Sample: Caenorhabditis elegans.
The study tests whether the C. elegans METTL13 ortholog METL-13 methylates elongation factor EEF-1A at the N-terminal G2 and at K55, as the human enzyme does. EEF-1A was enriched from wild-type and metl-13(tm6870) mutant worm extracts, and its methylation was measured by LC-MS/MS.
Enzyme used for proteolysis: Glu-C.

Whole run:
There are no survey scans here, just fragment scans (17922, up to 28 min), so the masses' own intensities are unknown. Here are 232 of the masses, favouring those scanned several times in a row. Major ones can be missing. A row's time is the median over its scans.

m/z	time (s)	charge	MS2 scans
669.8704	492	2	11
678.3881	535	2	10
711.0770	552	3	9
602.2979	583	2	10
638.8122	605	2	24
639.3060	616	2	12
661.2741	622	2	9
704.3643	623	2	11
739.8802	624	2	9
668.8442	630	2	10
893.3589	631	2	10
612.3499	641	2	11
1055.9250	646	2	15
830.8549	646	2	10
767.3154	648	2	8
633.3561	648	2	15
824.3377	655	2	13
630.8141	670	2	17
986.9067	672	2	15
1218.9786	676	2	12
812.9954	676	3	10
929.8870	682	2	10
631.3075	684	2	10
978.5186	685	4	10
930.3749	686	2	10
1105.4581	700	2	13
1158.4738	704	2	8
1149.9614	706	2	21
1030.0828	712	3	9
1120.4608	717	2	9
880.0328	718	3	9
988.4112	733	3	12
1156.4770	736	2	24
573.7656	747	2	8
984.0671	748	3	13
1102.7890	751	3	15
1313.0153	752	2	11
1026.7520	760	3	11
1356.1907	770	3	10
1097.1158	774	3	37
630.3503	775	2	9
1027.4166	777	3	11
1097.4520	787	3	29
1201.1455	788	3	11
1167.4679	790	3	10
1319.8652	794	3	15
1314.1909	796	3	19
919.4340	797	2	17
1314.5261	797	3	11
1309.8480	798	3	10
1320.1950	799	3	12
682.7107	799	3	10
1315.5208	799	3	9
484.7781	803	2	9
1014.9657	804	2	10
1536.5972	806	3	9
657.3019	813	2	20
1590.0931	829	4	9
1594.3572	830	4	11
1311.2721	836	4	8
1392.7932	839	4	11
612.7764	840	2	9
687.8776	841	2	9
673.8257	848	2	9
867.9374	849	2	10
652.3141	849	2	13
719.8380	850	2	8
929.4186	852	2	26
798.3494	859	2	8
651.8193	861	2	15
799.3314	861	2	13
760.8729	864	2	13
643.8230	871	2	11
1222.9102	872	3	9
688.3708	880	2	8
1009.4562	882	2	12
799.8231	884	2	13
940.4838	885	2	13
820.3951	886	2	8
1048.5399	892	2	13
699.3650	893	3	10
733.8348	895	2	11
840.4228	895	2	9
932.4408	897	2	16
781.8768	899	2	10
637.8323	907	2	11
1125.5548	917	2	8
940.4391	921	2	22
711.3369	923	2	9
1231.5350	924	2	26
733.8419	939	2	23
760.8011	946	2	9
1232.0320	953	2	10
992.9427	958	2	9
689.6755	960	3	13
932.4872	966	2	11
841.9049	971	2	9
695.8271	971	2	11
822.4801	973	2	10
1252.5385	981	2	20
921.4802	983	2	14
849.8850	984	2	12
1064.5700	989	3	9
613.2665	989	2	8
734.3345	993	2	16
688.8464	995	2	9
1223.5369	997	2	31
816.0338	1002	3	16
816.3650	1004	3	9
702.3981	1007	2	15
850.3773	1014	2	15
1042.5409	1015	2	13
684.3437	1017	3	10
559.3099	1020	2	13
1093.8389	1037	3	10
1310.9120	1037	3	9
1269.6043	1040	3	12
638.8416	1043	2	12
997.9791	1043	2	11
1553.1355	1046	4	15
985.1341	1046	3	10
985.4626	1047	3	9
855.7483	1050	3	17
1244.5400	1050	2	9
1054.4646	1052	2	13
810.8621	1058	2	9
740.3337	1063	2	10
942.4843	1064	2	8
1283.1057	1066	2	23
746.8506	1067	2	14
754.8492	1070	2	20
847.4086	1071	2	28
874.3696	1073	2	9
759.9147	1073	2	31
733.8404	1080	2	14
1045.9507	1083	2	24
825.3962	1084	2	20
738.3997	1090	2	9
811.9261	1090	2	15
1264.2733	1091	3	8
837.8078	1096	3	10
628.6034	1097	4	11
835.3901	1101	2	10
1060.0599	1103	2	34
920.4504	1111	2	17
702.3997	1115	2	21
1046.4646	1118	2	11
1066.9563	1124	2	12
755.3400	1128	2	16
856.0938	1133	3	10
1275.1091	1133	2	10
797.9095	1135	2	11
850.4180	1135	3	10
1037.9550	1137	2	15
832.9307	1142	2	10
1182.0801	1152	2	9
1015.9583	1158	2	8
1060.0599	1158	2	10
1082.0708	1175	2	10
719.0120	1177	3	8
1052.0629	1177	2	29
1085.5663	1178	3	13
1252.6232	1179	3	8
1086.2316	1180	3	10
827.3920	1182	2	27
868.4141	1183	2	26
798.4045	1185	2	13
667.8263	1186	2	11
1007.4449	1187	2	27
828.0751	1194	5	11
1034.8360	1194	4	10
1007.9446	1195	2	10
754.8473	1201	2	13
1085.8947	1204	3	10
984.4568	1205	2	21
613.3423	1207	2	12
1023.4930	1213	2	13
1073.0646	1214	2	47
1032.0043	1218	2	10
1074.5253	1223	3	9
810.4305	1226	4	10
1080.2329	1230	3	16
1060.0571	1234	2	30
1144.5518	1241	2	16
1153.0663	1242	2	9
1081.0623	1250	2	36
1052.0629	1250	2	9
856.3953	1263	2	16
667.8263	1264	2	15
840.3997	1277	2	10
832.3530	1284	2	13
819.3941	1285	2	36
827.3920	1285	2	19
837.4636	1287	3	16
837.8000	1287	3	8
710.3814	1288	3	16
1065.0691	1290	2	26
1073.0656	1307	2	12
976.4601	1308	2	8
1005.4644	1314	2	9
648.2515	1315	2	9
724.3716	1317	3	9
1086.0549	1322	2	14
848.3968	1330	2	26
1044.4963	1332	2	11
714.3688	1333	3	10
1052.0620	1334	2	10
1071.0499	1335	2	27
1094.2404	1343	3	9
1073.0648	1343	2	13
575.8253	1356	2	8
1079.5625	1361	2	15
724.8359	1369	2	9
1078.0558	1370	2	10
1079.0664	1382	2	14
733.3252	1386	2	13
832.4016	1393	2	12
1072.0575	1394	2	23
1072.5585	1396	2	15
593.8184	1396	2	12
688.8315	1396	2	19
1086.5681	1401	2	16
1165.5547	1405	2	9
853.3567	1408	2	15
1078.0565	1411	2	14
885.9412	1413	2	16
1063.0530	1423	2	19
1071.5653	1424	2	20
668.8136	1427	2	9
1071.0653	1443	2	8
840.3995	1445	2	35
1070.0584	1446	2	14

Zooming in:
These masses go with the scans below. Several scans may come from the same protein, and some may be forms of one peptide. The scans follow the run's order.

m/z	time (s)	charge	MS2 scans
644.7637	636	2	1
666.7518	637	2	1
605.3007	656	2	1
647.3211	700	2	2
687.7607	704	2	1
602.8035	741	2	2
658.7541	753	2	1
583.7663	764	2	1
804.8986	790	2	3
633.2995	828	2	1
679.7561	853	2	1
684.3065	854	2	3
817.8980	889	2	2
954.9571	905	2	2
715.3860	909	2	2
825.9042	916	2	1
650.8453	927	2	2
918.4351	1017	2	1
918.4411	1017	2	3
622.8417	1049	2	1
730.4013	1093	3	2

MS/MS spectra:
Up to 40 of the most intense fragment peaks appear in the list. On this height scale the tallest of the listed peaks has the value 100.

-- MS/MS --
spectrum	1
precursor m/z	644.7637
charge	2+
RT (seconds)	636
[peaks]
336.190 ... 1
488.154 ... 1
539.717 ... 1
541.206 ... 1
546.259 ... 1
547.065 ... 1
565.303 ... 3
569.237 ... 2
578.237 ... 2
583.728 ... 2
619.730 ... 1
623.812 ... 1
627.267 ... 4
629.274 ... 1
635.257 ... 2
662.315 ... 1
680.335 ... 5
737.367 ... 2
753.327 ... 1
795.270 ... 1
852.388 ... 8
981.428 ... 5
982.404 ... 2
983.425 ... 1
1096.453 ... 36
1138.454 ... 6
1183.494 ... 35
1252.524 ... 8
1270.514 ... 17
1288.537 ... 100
Potential peptides:
#1 VHVGTADGDEDSS	99%
From: C2H2-type domain-containing protein (ztf-27, G5EDA0)
Fragment ions:
- 539.717: b11-H2O^2
- 565.303: b6
- 662.315: b7-H2O
- 680.335: b7
- 737.367: b8
- 795.270: y8
- 852.388: b9
- 981.428: b10
- 1096.453: b11
- 1183.494: b12
- 1288.537: parent

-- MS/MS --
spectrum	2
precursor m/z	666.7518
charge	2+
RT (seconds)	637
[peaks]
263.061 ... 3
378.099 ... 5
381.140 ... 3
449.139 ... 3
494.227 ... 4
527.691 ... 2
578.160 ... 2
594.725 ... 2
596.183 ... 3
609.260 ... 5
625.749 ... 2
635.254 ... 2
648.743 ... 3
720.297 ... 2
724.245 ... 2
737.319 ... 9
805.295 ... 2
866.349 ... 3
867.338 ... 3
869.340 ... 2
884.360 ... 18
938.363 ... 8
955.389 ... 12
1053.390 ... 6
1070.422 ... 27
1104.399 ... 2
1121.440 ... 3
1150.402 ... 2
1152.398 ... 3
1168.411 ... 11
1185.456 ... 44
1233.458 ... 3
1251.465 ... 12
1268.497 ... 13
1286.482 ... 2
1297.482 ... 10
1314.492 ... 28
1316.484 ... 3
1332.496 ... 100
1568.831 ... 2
Potential peptides:
#1 QDHLDQM[Oxidation]ADDE	99%
From: Nucleolar protein 16 (CELE_F49E2.5, A0A4V0IKJ7)
Fragment ions:
- 494.227: b4
- 596.183: y5
- 609.260: b5
- 720.297: b6-NH3
- 724.245: y6
- 737.319: b6
- 866.349: b7-H2O
- 867.338: b7-NH3
- 884.360: b7
- 938.363: b8-NH3
- 955.389: b8
- 1053.390: b9-NH3
- 1070.422: b9
- 1121.440: b10-CH4SO
- 1168.411: b10-NH3
- 1185.456: b10
- 1332.496: parent

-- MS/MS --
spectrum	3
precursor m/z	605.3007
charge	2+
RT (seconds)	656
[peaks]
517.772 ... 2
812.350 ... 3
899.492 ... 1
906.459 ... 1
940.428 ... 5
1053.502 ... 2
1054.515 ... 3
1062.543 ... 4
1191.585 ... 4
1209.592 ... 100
Potential peptides:
#1 GVIKDKEEYE	90%
From: Protein LTV1 homolog (T23D8.3, O02327)
Fragment ions:
- 899.492: b8
- 940.428: y7
- 1053.502: y8
- 1062.543: b9
- 1209.592: parent

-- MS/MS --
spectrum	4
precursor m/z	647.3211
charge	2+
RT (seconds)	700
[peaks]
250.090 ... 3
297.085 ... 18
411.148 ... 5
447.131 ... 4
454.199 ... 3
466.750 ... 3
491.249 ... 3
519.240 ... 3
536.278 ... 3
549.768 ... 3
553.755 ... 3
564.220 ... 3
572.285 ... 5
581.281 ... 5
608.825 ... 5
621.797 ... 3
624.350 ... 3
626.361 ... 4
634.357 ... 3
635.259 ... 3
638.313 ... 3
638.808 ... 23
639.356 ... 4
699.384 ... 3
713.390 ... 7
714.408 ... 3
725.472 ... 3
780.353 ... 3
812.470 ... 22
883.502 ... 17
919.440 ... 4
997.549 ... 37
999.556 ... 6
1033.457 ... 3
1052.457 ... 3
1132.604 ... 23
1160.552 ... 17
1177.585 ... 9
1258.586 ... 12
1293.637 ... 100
Potential peptides:
#1 IKSAGGQAVANYD	99%
From: SCP2 domain-containing protein (dhs-28, Q21481)
Fragment ions:
- 411.148: y3
- 564.220: y5-NH3
- 572.285: b12-NH3^2
- 624.350: b7-H2O
- 635.259: y6-NH3
- 638.313: parent-H2O^2
- 638.808: parent-NH3^2
- 713.390: b8
- 780.353: y7
- 812.470: b9
- 883.502: b10
- 997.549: b11
- 1052.457: y11
- 1293.637: parent

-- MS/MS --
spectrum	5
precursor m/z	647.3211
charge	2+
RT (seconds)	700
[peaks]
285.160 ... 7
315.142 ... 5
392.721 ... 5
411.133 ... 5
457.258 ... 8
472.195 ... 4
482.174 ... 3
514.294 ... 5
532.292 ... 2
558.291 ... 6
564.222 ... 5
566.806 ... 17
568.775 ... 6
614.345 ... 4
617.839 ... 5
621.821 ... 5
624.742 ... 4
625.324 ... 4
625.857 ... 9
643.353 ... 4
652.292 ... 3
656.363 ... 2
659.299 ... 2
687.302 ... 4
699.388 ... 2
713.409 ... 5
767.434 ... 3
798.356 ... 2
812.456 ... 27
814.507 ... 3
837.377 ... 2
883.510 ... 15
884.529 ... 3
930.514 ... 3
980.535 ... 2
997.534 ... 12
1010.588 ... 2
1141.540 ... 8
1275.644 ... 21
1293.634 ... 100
Same precursor as scan 4 and at about the same time. The peaks in common include scan 4's b9, b10 and b11.
Potential peptides:
#1 IKSAGGQAVANYD	99%
From: SCP2 domain-containing protein (dhs-28, Q21481)
Fragment ions:
- 514.294: b6
- 564.222: y5-NH3
- 625.324: b7-NH3
- 652.292: y6
- 812.456: b9
- 837.377: y8
- 883.510: b10
- 997.534: b11
- 1293.634: parent

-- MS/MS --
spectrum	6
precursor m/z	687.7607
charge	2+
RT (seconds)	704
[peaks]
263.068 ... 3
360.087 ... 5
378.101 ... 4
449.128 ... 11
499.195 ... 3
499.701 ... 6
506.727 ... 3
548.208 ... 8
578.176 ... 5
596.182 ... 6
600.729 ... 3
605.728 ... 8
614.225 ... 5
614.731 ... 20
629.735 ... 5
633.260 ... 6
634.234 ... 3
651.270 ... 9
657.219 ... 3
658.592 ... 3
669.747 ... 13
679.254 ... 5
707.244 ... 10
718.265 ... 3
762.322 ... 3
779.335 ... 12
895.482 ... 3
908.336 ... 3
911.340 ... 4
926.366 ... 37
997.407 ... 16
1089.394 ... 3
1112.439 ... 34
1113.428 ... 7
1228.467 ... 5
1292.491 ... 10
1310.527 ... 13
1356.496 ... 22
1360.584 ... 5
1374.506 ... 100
Compared with scan 2, this peptide measures about 42.02 Da heavier. The peaks in common include that scan's y5. Moved by the same mass: scan 2's b5 to 651.270, b6 to 779.335, b7 to 926.366, b8 to 997.407, b9 to 1112.439.
Potential peptides:
#1 [Acetyl]-QDHLDQM[Oxidation]ADDE	75%
From: Nucleolar protein 16 (CELE_F49E2.5, A0A4V0IKJ7), if the peptide is right
Fragment ions:
- 548.208: b9-NH3^2
- 578.176: y5-H2O
- 596.182: y5
- 605.728: b10-NH3^2
- 614.225: b10^2
- 633.260: b5-H2O
- 651.270: b5
- 679.254: parent-NH3^2
- 779.335: b6
- 926.366: b7
- 997.407: b8
- 1089.394: y9
- 1112.439: b9
- 1374.506: parent

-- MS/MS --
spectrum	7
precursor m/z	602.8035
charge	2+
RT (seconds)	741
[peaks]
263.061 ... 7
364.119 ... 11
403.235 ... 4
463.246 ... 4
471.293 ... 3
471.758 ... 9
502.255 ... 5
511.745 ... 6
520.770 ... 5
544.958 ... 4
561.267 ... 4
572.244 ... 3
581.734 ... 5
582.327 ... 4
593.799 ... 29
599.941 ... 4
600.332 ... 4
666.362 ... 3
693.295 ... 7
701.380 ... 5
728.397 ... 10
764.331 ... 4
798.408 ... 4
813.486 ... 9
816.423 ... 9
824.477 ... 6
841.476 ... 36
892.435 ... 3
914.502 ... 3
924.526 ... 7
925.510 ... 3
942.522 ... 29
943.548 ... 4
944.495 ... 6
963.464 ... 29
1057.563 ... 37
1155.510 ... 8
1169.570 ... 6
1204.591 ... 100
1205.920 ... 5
Potential peptides:
#1 LQAKADTLTDE	99%
From: Keratin, type II cytoskeletal 6A (KRT6A, P02538, Homo sapiens) (or a close relative), a common contaminant
Fragment ions:
- 463.246: b9-NH3^2
- 471.758: b9^2
- 520.770: b10-NH3^2
- 593.799: parent-H2O^2
- 693.295: y6
- 728.397: b7
- 764.331: y7
- 813.486: a8
- 841.476: b8
- 892.435: y8
- 924.526: b9-H2O
- 925.510: b9-NH3
- 942.522: b9
- 963.464: y9
- 1057.563: b10

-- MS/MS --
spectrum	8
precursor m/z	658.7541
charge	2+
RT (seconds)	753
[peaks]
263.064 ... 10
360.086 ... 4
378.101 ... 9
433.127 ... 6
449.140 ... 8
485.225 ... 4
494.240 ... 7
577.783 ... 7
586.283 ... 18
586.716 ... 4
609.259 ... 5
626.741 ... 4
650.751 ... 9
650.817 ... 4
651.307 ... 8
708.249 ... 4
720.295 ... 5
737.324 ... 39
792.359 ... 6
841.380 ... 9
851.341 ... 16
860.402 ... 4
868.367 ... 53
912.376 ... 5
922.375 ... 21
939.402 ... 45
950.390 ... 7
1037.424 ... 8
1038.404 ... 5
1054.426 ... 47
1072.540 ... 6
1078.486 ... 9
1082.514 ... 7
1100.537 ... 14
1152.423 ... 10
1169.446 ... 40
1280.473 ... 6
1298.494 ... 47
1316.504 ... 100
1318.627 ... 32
Relative to scan 2, the neutral mass is about 16.00 Da lighter. Shared peaks include that scan's b5 and b6. Shifted by that mass: that scan's b7 to 868.367, b8 to 939.402, b9 to 1054.426, b10 to 1169.446, y6 to 708.249.
Potential peptides:
#1 QDHLDQMADDE	99%
From: Nucleolar protein 16 (CELE_F49E2.5, A0A4V0IKJ7)
Fragment ions:
- 494.240: b4
- 609.259: b5
- 708.249: y6
- 720.295: b6-NH3
- 737.324: b6
- 851.341: b7-NH3
- 868.367: b7
- 922.375: b8-NH3
- 939.402: b8
- 1054.426: b9
- 1152.423: b10-NH3
- 1169.446: b10
- 1316.504: parent

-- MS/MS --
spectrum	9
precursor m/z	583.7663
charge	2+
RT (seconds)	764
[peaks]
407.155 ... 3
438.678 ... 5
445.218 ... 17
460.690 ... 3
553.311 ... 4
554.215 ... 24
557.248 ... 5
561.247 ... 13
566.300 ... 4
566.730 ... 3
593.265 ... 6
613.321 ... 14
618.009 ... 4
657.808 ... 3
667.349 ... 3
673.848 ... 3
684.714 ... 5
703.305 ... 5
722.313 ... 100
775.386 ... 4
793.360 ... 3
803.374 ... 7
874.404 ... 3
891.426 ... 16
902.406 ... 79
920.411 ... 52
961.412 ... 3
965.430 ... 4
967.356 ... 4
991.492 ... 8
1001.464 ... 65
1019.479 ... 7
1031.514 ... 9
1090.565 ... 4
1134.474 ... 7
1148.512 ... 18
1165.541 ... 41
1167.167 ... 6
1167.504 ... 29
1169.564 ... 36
Potential peptides: unknown

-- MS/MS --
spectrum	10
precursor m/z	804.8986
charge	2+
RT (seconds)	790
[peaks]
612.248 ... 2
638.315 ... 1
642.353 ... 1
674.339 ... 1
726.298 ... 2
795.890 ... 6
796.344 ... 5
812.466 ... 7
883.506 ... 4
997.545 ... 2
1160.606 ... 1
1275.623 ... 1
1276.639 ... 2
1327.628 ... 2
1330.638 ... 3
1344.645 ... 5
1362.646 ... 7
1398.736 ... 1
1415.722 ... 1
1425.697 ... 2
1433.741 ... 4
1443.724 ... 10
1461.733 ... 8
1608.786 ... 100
Compared with scan 4, this peptide measures about 315.15 Da heavier. Shared peaks include that scan's b9, b10 and b11. Shifted by that mass: scan 4's y3 to 726.298 (y6 here).
Potential peptides:
#1 IKSAGGQAVANYDSVE	99%
From: SCP2 domain-containing protein (dhs-28, Q21481)
Fragment ions:
- 612.248: y5
- 638.315: b13^2
- 642.353: b7
- 726.298: y6
- 795.890: parent-H2O^2
- 812.466: b9
- 883.506: b10
- 997.545: b11
- 1160.606: b12
- 1275.623: b13
- 1344.645: b14-H2O
- 1362.646: b14
- 1433.741: a15
- 1443.724: b15-H2O
- 1461.733: b15
- 1608.786: parent

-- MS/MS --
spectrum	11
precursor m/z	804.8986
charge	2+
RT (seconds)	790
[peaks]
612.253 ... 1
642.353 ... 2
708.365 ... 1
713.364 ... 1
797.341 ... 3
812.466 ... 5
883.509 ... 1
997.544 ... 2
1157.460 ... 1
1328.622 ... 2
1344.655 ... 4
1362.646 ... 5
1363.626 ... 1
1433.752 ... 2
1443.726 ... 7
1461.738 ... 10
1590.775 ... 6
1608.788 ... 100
The same precursor as scan 10 and at about the same time. The peaks in common include that scan's b7, b9, b10, b11, b14, b15 and y5.
Potential peptides:
#1 IKSAGGQAVANYDSVE	90%
From: SCP2 domain-containing protein (dhs-28, Q21481)
Fragment ions:
- 612.253: y5
- 642.353: b7
- 797.341: y7
- 812.466: b9
- 883.509: b10
- 997.544: b11
- 1344.655: b14-H2O
- 1362.646: b14
- 1433.752: a15
- 1443.726: b15-H2O
- 1461.738: b15
- 1608.788: parent

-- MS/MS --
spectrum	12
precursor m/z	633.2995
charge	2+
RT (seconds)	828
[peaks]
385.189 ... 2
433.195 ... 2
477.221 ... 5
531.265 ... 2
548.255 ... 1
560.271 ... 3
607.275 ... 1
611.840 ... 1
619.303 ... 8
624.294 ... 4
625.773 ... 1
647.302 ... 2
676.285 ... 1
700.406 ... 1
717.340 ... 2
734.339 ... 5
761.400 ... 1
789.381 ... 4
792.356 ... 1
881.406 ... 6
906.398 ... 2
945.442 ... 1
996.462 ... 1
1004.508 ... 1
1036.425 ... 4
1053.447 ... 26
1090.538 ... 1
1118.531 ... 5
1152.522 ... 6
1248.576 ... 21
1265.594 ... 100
Potential peptides:
#1 LVGDFDAASKNE	99%
From: Transcription factor BTF3 homolog (icd-1, Q18885)
Fragment ions:
- 477.221: y4
- 619.303: y6
- 624.294: parent-H2O^2
- 647.302: b6
- 734.339: y7
- 789.381: b8
- 881.406: y8
- 1004.508: b10
- 1036.425: y10-NH3
- 1053.447: y10
- 1118.531: b11
- 1152.522: y11
- 1265.594: parent

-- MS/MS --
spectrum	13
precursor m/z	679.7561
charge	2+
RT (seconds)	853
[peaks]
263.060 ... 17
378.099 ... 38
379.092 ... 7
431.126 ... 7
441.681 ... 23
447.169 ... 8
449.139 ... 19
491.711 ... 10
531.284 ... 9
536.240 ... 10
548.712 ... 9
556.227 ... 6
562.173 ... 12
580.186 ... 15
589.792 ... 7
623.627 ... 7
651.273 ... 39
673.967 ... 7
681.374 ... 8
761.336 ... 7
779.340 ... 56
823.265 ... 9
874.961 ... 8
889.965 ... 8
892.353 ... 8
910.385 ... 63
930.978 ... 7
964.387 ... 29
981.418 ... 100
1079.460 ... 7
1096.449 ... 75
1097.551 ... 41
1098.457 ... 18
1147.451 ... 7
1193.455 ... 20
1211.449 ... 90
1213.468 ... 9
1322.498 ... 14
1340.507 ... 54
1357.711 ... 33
Against scan 8, this peptide measures about 42.00 Da heavier. Shifted by that mass: scan 8's b4 to 536.240, b5 to 651.273, b6 to 779.340, b7 to 910.385, b8 to 981.418.
Potential peptides:
#1 [Acetyl]-QDHLDQMADDE	65%
From: Nucleolar protein 16 (CELE_F49E2.5, A0A4V0IKJ7), if the peptide is right
Fragment ions:
- 447.169: b7-NH3^2
- 536.240: b4
- 548.712: b9^2
- 562.173: y5-H2O
- 580.186: y5
- 651.273: b5
- 761.336: b6-H2O
- 779.340: b6
- 823.265: y7
- 892.353: b7-H2O
- 910.385: b7
- 964.387: b8-NH3
- 981.418: b8
- 1096.449: b9
- 1193.455: b10-H2O
- 1211.449: b10

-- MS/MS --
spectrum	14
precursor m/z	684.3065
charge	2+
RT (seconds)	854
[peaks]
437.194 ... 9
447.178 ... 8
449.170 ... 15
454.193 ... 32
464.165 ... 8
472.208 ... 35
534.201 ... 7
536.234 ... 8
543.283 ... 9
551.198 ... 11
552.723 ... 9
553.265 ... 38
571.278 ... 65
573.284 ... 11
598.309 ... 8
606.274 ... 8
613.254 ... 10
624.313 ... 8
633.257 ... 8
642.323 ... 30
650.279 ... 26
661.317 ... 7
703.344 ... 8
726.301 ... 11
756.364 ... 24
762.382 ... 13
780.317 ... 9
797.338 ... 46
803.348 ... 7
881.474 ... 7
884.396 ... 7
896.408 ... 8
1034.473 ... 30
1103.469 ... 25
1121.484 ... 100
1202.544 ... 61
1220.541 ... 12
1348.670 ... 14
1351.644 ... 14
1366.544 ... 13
Against scan 10, the neutral mass is about 241.18 Da lighter. Recurring here: that scan's y6. Moved by the same mass: that scan's b9 to 571.278 (b7 here), b10 to 642.323 (b8 here), b11 to 756.364 (b9 here), b14 to 1121.484 (b12 here), b15 to 1220.541 (b13 here).
Potential peptides:
#1 SAGGQAVANYDSVE	99%
From: SCP2 domain-containing protein (dhs-28, Q21481)
Fragment ions:
- 472.208: b6
- 553.265: b7-H2O
- 571.278: b7
- 624.313: b8-H2O
- 642.323: b8
- 726.301: y6
- 756.364: b9
- 780.317: y7-NH3
- 797.338: y7
- 896.408: y8
- 1034.473: b11
- 1103.469: b12-H2O
- 1121.484: b12
- 1202.544: b13-H2O
- 1220.541: b13

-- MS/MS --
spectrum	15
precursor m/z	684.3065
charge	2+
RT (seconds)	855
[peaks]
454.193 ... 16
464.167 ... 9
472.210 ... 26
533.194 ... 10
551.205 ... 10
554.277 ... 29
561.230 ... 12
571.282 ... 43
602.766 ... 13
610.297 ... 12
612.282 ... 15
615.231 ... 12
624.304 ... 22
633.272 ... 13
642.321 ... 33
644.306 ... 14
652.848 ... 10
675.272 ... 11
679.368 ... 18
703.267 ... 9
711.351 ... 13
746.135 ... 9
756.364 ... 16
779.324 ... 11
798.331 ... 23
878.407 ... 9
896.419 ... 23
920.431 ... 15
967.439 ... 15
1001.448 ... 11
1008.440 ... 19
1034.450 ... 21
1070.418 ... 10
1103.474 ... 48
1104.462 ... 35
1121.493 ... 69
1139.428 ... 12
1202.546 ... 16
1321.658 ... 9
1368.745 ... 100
Same precursor as scan 14 and at about the same time. Recurring here: scan 14's b6, b7, b8, b9, b11 and b12.
Potential peptides:
#1 SAGGQAVANYDSVE	99%
From: SCP2 domain-containing protein (dhs-28, Q21481)
Fragment ions:
- 472.210: b6
- 571.282: b7
- 624.304: b8-H2O
- 642.321: b8
- 756.364: b9
- 779.324: y7-H2O
- 967.439: y9
- 1034.450: b11
- 1103.474: b12-H2O
- 1104.462: b12-NH3
- 1121.493: b12
- 1202.546: b13-H2O

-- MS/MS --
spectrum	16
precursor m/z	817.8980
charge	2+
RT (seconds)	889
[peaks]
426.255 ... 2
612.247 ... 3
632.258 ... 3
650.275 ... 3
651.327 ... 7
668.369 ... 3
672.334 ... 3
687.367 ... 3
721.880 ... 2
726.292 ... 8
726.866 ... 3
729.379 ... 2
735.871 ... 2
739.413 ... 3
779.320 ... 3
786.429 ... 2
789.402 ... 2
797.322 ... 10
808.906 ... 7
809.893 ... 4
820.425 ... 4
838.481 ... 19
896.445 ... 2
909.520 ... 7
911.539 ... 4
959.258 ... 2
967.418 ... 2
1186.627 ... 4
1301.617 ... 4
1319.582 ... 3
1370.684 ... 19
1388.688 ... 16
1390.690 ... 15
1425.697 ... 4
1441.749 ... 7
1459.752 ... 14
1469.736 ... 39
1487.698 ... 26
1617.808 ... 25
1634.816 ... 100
Compared with scan 10, the neutral mass is about 26.00 Da heavier. Recurring here: that scan's y5 and y6. Shifted by that mass, divided by the ion's charge: that scan's b9 to 838.481, b10 to 909.520, b12 to 1186.627, b13^2 to 651.327.
Potential peptides:
#1 [Delta:H(2)C(2)]-IKSAGGQAVANYDSVE	75%
From: SCP2 domain-containing protein (dhs-28, Q21481), if the peptide is right
Fragment ions:
- 612.247: y5
- 651.327: b13^2
- 668.369: b7
- 726.292: y6
- 735.871: b15-NH3^2
- 739.413: b8
- 779.320: y7-H2O
- 797.322: y7
- 808.906: parent-H2O^2
- 838.481: b9
- 909.520: b10
- 967.418: y9
- 1186.627: b12
- 1370.684: b14-H2O
- 1388.688: b14
- 1469.736: b15-H2O

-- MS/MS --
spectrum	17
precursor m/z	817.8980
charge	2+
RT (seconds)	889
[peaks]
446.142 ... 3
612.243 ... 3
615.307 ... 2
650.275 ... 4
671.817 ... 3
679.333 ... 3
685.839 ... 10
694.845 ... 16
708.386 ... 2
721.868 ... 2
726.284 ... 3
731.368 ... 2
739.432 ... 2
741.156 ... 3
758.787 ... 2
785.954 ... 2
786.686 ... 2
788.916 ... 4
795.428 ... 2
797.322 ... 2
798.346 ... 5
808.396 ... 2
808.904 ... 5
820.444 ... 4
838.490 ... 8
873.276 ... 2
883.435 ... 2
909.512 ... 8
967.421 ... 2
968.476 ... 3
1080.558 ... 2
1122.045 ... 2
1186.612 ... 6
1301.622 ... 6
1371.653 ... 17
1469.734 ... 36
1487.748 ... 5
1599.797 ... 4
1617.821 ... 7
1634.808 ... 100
Potential peptides:
#1 [Delta:H(2)C(2)]-IKSAGGQAVANYDSVE	35%
From: SCP2 domain-containing protein (dhs-28, Q21481), if the peptide is right
Fragment ions:
- 612.243: y5
- 685.839: b14-H2O^2
- 694.845: b14^2
- 726.284: y6
- 797.322: y7
- 808.904: parent-H2O^2
- 838.490: b9
- 909.512: b10
- 967.421: y9
- 1186.612: b12
- 1301.622: b13
- 1371.653: b14-NH3
- 1469.734: b15-H2O
- 1487.748: b15

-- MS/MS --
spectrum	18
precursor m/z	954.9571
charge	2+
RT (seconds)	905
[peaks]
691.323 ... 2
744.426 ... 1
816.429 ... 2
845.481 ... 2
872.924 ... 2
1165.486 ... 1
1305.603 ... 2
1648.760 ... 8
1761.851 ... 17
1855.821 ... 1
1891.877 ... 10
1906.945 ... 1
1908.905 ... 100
Potential peptides:
#1 KSLQSSLTDEESQTNLE	90%
From: Transcription termination factor 3, mitochondrial (C50F4.12, Q18746)
Fragment ions:
- 691.323: y6
- 744.426: b7
- 845.481: b8
- 872.924: b16-NH3^2
- 1165.486: y10
- 1305.603: b12
- 1648.760: b15
- 1761.851: b16
- 1908.905: parent

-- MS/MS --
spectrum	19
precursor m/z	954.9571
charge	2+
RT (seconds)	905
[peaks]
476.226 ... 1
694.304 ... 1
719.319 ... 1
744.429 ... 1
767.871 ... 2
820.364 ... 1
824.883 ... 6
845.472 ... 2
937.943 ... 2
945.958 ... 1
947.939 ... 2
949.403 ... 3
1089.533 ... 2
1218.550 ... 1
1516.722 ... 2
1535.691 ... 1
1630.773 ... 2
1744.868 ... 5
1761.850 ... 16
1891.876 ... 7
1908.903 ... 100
Same precursor as scan 18 and at about the same time. Recurring here: that scan's b7, b8 and b16.
Potential peptides:
#1 KSLQSSLTDEESQTNLE	99%
From: Transcription termination factor 3, mitochondrial (C50F4.12, Q18746)
Fragment ions:
- 476.226: y4
- 744.429: b7
- 767.871: b14^2
- 820.364: y7
- 824.883: b15^2
- 845.472: b8
- 945.958: parent-H2O^2
- 949.403: y8
- 1089.533: b10
- 1516.722: b14-H2O
- 1630.773: b15-H2O
- 1761.850: b16
- 1908.903: parent

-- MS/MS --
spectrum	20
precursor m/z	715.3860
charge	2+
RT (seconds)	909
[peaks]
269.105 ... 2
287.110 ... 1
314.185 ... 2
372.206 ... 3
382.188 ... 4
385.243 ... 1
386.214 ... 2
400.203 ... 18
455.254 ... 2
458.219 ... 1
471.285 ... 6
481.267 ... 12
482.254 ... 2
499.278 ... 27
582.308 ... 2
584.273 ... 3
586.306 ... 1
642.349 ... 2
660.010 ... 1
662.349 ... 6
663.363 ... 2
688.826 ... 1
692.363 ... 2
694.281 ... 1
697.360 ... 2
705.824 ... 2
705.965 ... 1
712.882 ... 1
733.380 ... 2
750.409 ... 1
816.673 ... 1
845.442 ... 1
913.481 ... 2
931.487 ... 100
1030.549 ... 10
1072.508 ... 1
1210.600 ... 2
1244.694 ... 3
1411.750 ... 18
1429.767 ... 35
Potential peptides:
#1 ANTLVPTAGSRLTE	90%
From: SCP2 domain-containing protein (dhs-28, Q21481)
Fragment ions:
- 482.254: b5-NH3
- 499.278: b5
- 662.349: y6
- 733.380: y7
- 750.409: b8-H2O
- 913.481: y9-H2O
- 931.487: y9
- 1030.549: y10
- 1244.694: y12
- 1429.767: parent

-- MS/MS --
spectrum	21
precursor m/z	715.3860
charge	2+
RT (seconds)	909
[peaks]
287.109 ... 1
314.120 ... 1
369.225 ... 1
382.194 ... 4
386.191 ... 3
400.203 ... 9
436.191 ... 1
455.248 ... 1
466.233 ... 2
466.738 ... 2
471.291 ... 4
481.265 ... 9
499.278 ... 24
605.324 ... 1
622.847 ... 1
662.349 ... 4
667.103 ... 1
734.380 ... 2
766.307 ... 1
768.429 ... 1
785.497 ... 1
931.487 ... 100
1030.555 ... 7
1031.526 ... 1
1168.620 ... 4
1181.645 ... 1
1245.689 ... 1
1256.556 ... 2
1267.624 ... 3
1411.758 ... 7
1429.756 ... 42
Same precursor as scan 20 and at about the same time. Shared peaks include scan 20's y6, y9 and y10.
Potential peptides:
#1 ANTLVPTAGSRLTE	90%
From: SCP2 domain-containing protein (dhs-28, Q21481)
Fragment ions:
- 605.324: y5
- 622.847: y12^2
- 662.349: y6
- 768.429: b8
- 931.487: y9
- 1030.555: y10

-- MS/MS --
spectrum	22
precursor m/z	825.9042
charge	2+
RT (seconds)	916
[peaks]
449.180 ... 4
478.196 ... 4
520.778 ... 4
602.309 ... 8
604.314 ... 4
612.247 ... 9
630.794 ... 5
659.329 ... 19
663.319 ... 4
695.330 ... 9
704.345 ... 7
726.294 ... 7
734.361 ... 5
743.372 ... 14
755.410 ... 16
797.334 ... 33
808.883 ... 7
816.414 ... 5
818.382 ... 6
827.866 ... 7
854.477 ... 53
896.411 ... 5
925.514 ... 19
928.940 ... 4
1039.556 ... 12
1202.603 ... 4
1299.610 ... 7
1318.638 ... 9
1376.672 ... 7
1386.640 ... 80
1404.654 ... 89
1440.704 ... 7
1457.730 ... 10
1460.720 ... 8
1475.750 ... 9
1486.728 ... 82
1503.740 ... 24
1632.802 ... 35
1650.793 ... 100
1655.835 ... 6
Potential peptides:
#1 [Acetyl]-IKSAGGQAVANYDSVE	45%
From: SCP2 domain-containing protein (dhs-28, Q21481), if the peptide is right
Fragment ions:
- 449.180: y4
- 612.247: y5
- 659.329: b13^2
- 726.294: y6
- 743.372: b15-H2O^2
- 755.410: b8
- 797.334: y7
- 854.477: b9
- 896.411: y8
- 925.514: b10
- 1039.556: b11
- 1202.603: b12
- 1299.610: b13-H2O
- 1386.640: b14-H2O
- 1404.654: b14
- 1475.750: a15
- 1486.728: b15-NH3
- 1503.740: b15
- 1650.793: parent

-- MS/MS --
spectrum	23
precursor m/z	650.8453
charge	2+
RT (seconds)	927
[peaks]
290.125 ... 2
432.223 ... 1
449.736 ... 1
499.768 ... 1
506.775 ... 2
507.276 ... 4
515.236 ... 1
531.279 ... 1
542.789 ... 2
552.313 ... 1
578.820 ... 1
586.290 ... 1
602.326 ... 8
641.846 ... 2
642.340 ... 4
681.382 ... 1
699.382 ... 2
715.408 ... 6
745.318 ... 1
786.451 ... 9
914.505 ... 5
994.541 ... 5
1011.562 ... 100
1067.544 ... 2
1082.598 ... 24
Potential peptides:
#1 AFAPQALAVQRE	90%
From: 3-ketoacyl-CoA thiolase, mitochondrial (acaa-2, O45552)
Fragment ions:
- 432.223: y3
- 531.279: y4
- 586.290: b6
- 602.326: y5
- 641.846: parent-H2O^2
- 642.340: parent-NH3^2
- 681.382: b7-H2O
- 699.382: b7
- 715.408: y6
- 786.451: y7
- 914.505: y8
- 994.541: y9-NH3
- 1011.562: y9
- 1082.598: y10

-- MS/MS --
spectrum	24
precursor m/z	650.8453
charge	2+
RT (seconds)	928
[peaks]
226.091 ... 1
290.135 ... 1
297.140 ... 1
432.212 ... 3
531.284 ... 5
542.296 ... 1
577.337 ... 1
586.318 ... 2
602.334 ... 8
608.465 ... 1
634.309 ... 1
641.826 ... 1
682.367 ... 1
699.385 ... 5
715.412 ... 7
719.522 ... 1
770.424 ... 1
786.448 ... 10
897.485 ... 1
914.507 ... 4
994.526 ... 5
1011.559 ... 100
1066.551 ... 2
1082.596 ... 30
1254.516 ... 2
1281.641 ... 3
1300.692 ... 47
Same precursor as scan 23 and at about the same time. The peaks in common include that scan's b7, y4, y5, y6, y7, y8, y9 and y10.
Potential peptides:
#1 AFAPQALAVQRE	90%
From: 3-ketoacyl-CoA thiolase, mitochondrial (acaa-2, O45552)
Fragment ions:
- 531.284: y4
- 602.334: y5
- 699.385: b7
- 715.412: y6
- 770.424: b8
- 786.448: y7
- 897.485: y8-NH3
- 914.507: y8
- 994.526: y9-NH3
- 1011.559: y9
- 1082.596: y10

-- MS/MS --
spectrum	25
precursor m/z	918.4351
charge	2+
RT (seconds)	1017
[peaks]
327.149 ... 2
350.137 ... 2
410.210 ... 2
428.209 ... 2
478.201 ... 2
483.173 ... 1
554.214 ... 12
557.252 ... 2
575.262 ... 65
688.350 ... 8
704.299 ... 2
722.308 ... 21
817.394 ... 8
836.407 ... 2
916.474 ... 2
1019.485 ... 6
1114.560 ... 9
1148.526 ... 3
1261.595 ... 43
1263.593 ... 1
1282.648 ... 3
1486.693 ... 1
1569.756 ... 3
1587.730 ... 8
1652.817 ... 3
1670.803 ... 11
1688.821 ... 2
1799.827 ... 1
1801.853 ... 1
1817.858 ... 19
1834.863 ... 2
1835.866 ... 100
Potential peptides:
#1 [Acetyl]-SHDTAPAPTVEIPQTTE	75%
From: Nucleolar protein 16 (CELE_F49E2.5, A0A4V0IKJ7), if the peptide is right
Fragment ions:
- 554.214: b5
- 557.252: y5-H2O
- 575.262: y5
- 688.350: y6
- 704.299: b7-H2O
- 722.308: b7
- 817.394: y7
- 836.407: b16-NH3^2
- 916.474: y8
- 1019.485: b10
- 1114.560: y10
- 1148.526: b11
- 1261.595: b12
- 1282.648: y12
- 1486.693: b14
- 1569.756: y15
- 1670.803: b16-H2O
- 1688.821: b16
- 1835.866: parent

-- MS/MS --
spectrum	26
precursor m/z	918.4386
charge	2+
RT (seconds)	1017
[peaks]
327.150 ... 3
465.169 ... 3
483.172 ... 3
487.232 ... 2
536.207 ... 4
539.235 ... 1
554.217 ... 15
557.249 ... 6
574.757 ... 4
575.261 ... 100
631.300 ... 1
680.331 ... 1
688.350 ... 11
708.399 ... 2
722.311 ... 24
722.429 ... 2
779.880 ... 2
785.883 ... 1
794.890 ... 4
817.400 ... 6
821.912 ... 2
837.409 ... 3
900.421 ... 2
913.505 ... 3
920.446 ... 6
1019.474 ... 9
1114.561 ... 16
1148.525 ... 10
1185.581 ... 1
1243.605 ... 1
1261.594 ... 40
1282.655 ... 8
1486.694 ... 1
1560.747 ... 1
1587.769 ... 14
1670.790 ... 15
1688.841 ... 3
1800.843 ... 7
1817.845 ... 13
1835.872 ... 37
Potential peptides:
#1 [Acetyl]-SHDTAPAPTVEIPQTTE	60%
From: Nucleolar protein 16 (CELE_F49E2.5, A0A4V0IKJ7), if the peptide is right
Fragment ions:
- 465.169: b4-H2O
- 536.207: b5-H2O
- 554.217: b5
- 557.249: y5-H2O
- 574.757: b11^2
- 575.261: y5
- 631.300: b12^2
- 688.350: y6
- 722.311: b7
- 785.883: b15-NH3^2
- 817.400: y7
- 1019.474: b10
- 1114.561: y10
- 1148.525: b11
- 1185.581: y11
- 1243.605: b12-H2O
- 1261.594: b12
- 1282.655: y12
- 1486.694: b14
- 1587.769: b15
- 1670.790: b16-H2O
- 1688.841: b16

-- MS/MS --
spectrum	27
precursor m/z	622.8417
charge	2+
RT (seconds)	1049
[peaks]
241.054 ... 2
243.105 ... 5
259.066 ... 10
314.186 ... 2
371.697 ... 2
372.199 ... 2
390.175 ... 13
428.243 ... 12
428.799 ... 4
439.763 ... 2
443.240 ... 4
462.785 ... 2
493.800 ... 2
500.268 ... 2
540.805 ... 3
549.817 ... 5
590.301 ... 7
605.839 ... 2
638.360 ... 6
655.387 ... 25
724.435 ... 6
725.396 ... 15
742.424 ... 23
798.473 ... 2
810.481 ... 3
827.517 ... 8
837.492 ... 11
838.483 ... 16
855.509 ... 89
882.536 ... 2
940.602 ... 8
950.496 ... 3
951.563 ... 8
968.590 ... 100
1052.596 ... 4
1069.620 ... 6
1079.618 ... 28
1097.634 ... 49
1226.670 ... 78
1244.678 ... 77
Potential peptides:
#1 QSARLVSILEE	99%
From: SCP2 domain-containing protein (dhs-28, Q21481)
Fragment ions:
- 443.240: b4
- 540.805: b10-NH3^2
- 549.817: y10-H2O^2
- 590.301: y5
- 638.360: b6-NH3
- 655.387: b6
- 725.396: b7-NH3
- 742.424: b7
- 827.517: a8
- 837.492: b8-H2O
- 838.483: b8-NH3
- 855.509: b8
- 940.602: a9
- 951.563: b9-NH3
- 968.590: b9
- 1079.618: b10-H2O
- 1097.634: b10

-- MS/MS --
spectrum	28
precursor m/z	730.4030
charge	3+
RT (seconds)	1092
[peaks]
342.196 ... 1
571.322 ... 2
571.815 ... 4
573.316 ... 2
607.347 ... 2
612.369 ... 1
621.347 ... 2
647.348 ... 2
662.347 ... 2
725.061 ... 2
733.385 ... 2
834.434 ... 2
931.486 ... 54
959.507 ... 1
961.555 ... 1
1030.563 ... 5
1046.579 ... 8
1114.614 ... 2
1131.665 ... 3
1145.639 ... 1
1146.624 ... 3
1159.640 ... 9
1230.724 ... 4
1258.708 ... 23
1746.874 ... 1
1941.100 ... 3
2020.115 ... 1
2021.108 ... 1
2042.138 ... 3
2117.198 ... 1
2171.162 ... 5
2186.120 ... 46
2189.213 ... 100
Compared with scan 20, this peptide measures about 759.43 Da heavier. Shared peaks include that scan's y6, y7, y9 and y10. Shifted by that mass: scan 20's b5 to 1258.708 (b12 here).
Potential peptides:
#1 GAKYNILANTLVPTAGSRLTE	90%
From: SCP2 domain-containing protein (dhs-28, Q21481)
Fragment ions:
- 571.322: b11-H2O^2
- 571.815: b11-NH3^2
- 621.347: b12-NH3^2
- 647.348: b6
- 662.347: y6
- 733.385: y7
- 834.434: y8
- 931.486: y9
- 1030.563: y10
- 1046.579: b10
- 1159.640: b11
- 1230.724: a12
- 1258.708: b12
- 1941.100: b19
- 2042.138: b20

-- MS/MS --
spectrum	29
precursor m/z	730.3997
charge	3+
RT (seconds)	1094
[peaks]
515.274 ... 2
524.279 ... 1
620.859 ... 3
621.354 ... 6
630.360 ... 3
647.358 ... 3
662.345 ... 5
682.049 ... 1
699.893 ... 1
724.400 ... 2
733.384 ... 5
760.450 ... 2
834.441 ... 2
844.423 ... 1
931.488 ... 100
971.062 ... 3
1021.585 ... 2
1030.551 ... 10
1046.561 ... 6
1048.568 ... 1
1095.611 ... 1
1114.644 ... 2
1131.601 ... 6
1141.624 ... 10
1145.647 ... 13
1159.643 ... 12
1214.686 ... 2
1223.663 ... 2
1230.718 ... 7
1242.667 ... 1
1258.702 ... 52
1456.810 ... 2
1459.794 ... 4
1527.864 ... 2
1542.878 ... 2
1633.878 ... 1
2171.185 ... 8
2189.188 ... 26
Same precursor as scan 28 and at about the same time. Shared peaks include scan 28's b10, b11, b12, y6, y7, y8, y9 and y10.
Potential peptides:
#1 GAKYNILANTLVPTAGSRLTE	99%
From: SCP2 domain-containing protein (dhs-28, Q21481)
Fragment ions:
- 515.274: b10-NH3^2
- 620.859: b12-H2O^2
- 621.354: b12-NH3^2
- 647.358: b6
- 662.345: y6
- 724.400: parent-H2O^3
- 733.384: y7
- 760.450: b7
- 834.441: y8
- 931.488: y9
- 971.062: b19^2
- 1021.585: b20^2
- 1030.551: y10
- 1046.561: b10
- 1141.624: b11-H2O
- 1159.643: b11
- 1230.718: a12
- 1258.702: b12
- 1456.810: b14
- 1527.864: b15
- 1542.878: y15
- 2189.188: parent

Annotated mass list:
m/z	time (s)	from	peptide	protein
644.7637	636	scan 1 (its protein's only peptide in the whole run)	VHVGTADGDEDSS	ztf-27 (rests on one peptide)
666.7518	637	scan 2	QDHLDQM[Oxidation]ADDE	Nucleolar protein 16 (A0A4V0IKJ7)
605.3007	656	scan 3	GVIKDKEEYE	T23D8.3
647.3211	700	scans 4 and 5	IKSAGGQAVANYD	dhs-28
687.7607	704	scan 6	[Acetyl]-QDHLDQM[Oxidation]ADDE (uncertain)	Nucleolar protein 16 (A0A4V0IKJ7), if the peptide is right
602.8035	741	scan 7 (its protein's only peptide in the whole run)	LQAKADTLTDE	KRT6A of Homo sapiens (or a close relative), a contaminant (rests on one peptide)
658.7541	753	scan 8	QDHLDQMADDE	Nucleolar protein 16 (A0A4V0IKJ7)
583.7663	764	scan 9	unassigned	-
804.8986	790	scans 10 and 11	IKSAGGQAVANYDSVE	dhs-28
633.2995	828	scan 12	LVGDFDAASKNE	icd-1
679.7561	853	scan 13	[Acetyl]-QDHLDQMADDE (uncertain)	Nucleolar protein 16 (A0A4V0IKJ7), if the peptide is right
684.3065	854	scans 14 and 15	SAGGQAVANYDSVE	dhs-28
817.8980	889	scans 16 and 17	[Delta:H(2)C(2)]-IKSAGGQAVANYDSVE (uncertain)	dhs-28, if the peptide is right
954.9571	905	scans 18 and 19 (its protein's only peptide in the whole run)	KSLQSSLTDEESQTNLE	C50F4.12 (rests on one peptide)
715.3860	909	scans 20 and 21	ANTLVPTAGSRLTE	dhs-28
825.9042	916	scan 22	[Acetyl]-IKSAGGQAVANYDSVE (only a guess)	dhs-28, if the peptide is right
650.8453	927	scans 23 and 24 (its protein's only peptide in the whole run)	AFAPQALAVQRE	acaa-2 (rests on one peptide)
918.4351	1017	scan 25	[Acetyl]-SHDTAPAPTVEIPQTTE (uncertain)	Nucleolar protein 16 (A0A4V0IKJ7), if the peptide is right
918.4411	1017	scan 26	[Acetyl]-SHDTAPAPTVEIPQTTE (uncertain)	Nucleolar protein 16 (A0A4V0IKJ7), if the peptide is right
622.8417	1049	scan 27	QSARLVSILEE	dhs-28
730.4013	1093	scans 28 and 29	GAKYNILANTLVPTAGSRLTE	dhs-28

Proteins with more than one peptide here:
- Scans 4, 5, 10, 11, 14, 15, 20, 21, 27, 28 and 29: 6 peptides of SCP2 domain-containing protein (dhs-28, Q21481). These scans cover residues 60-75, 180-200 and 285-295 of its 436 residues. Scans 16, 17 and 22 may belong here too.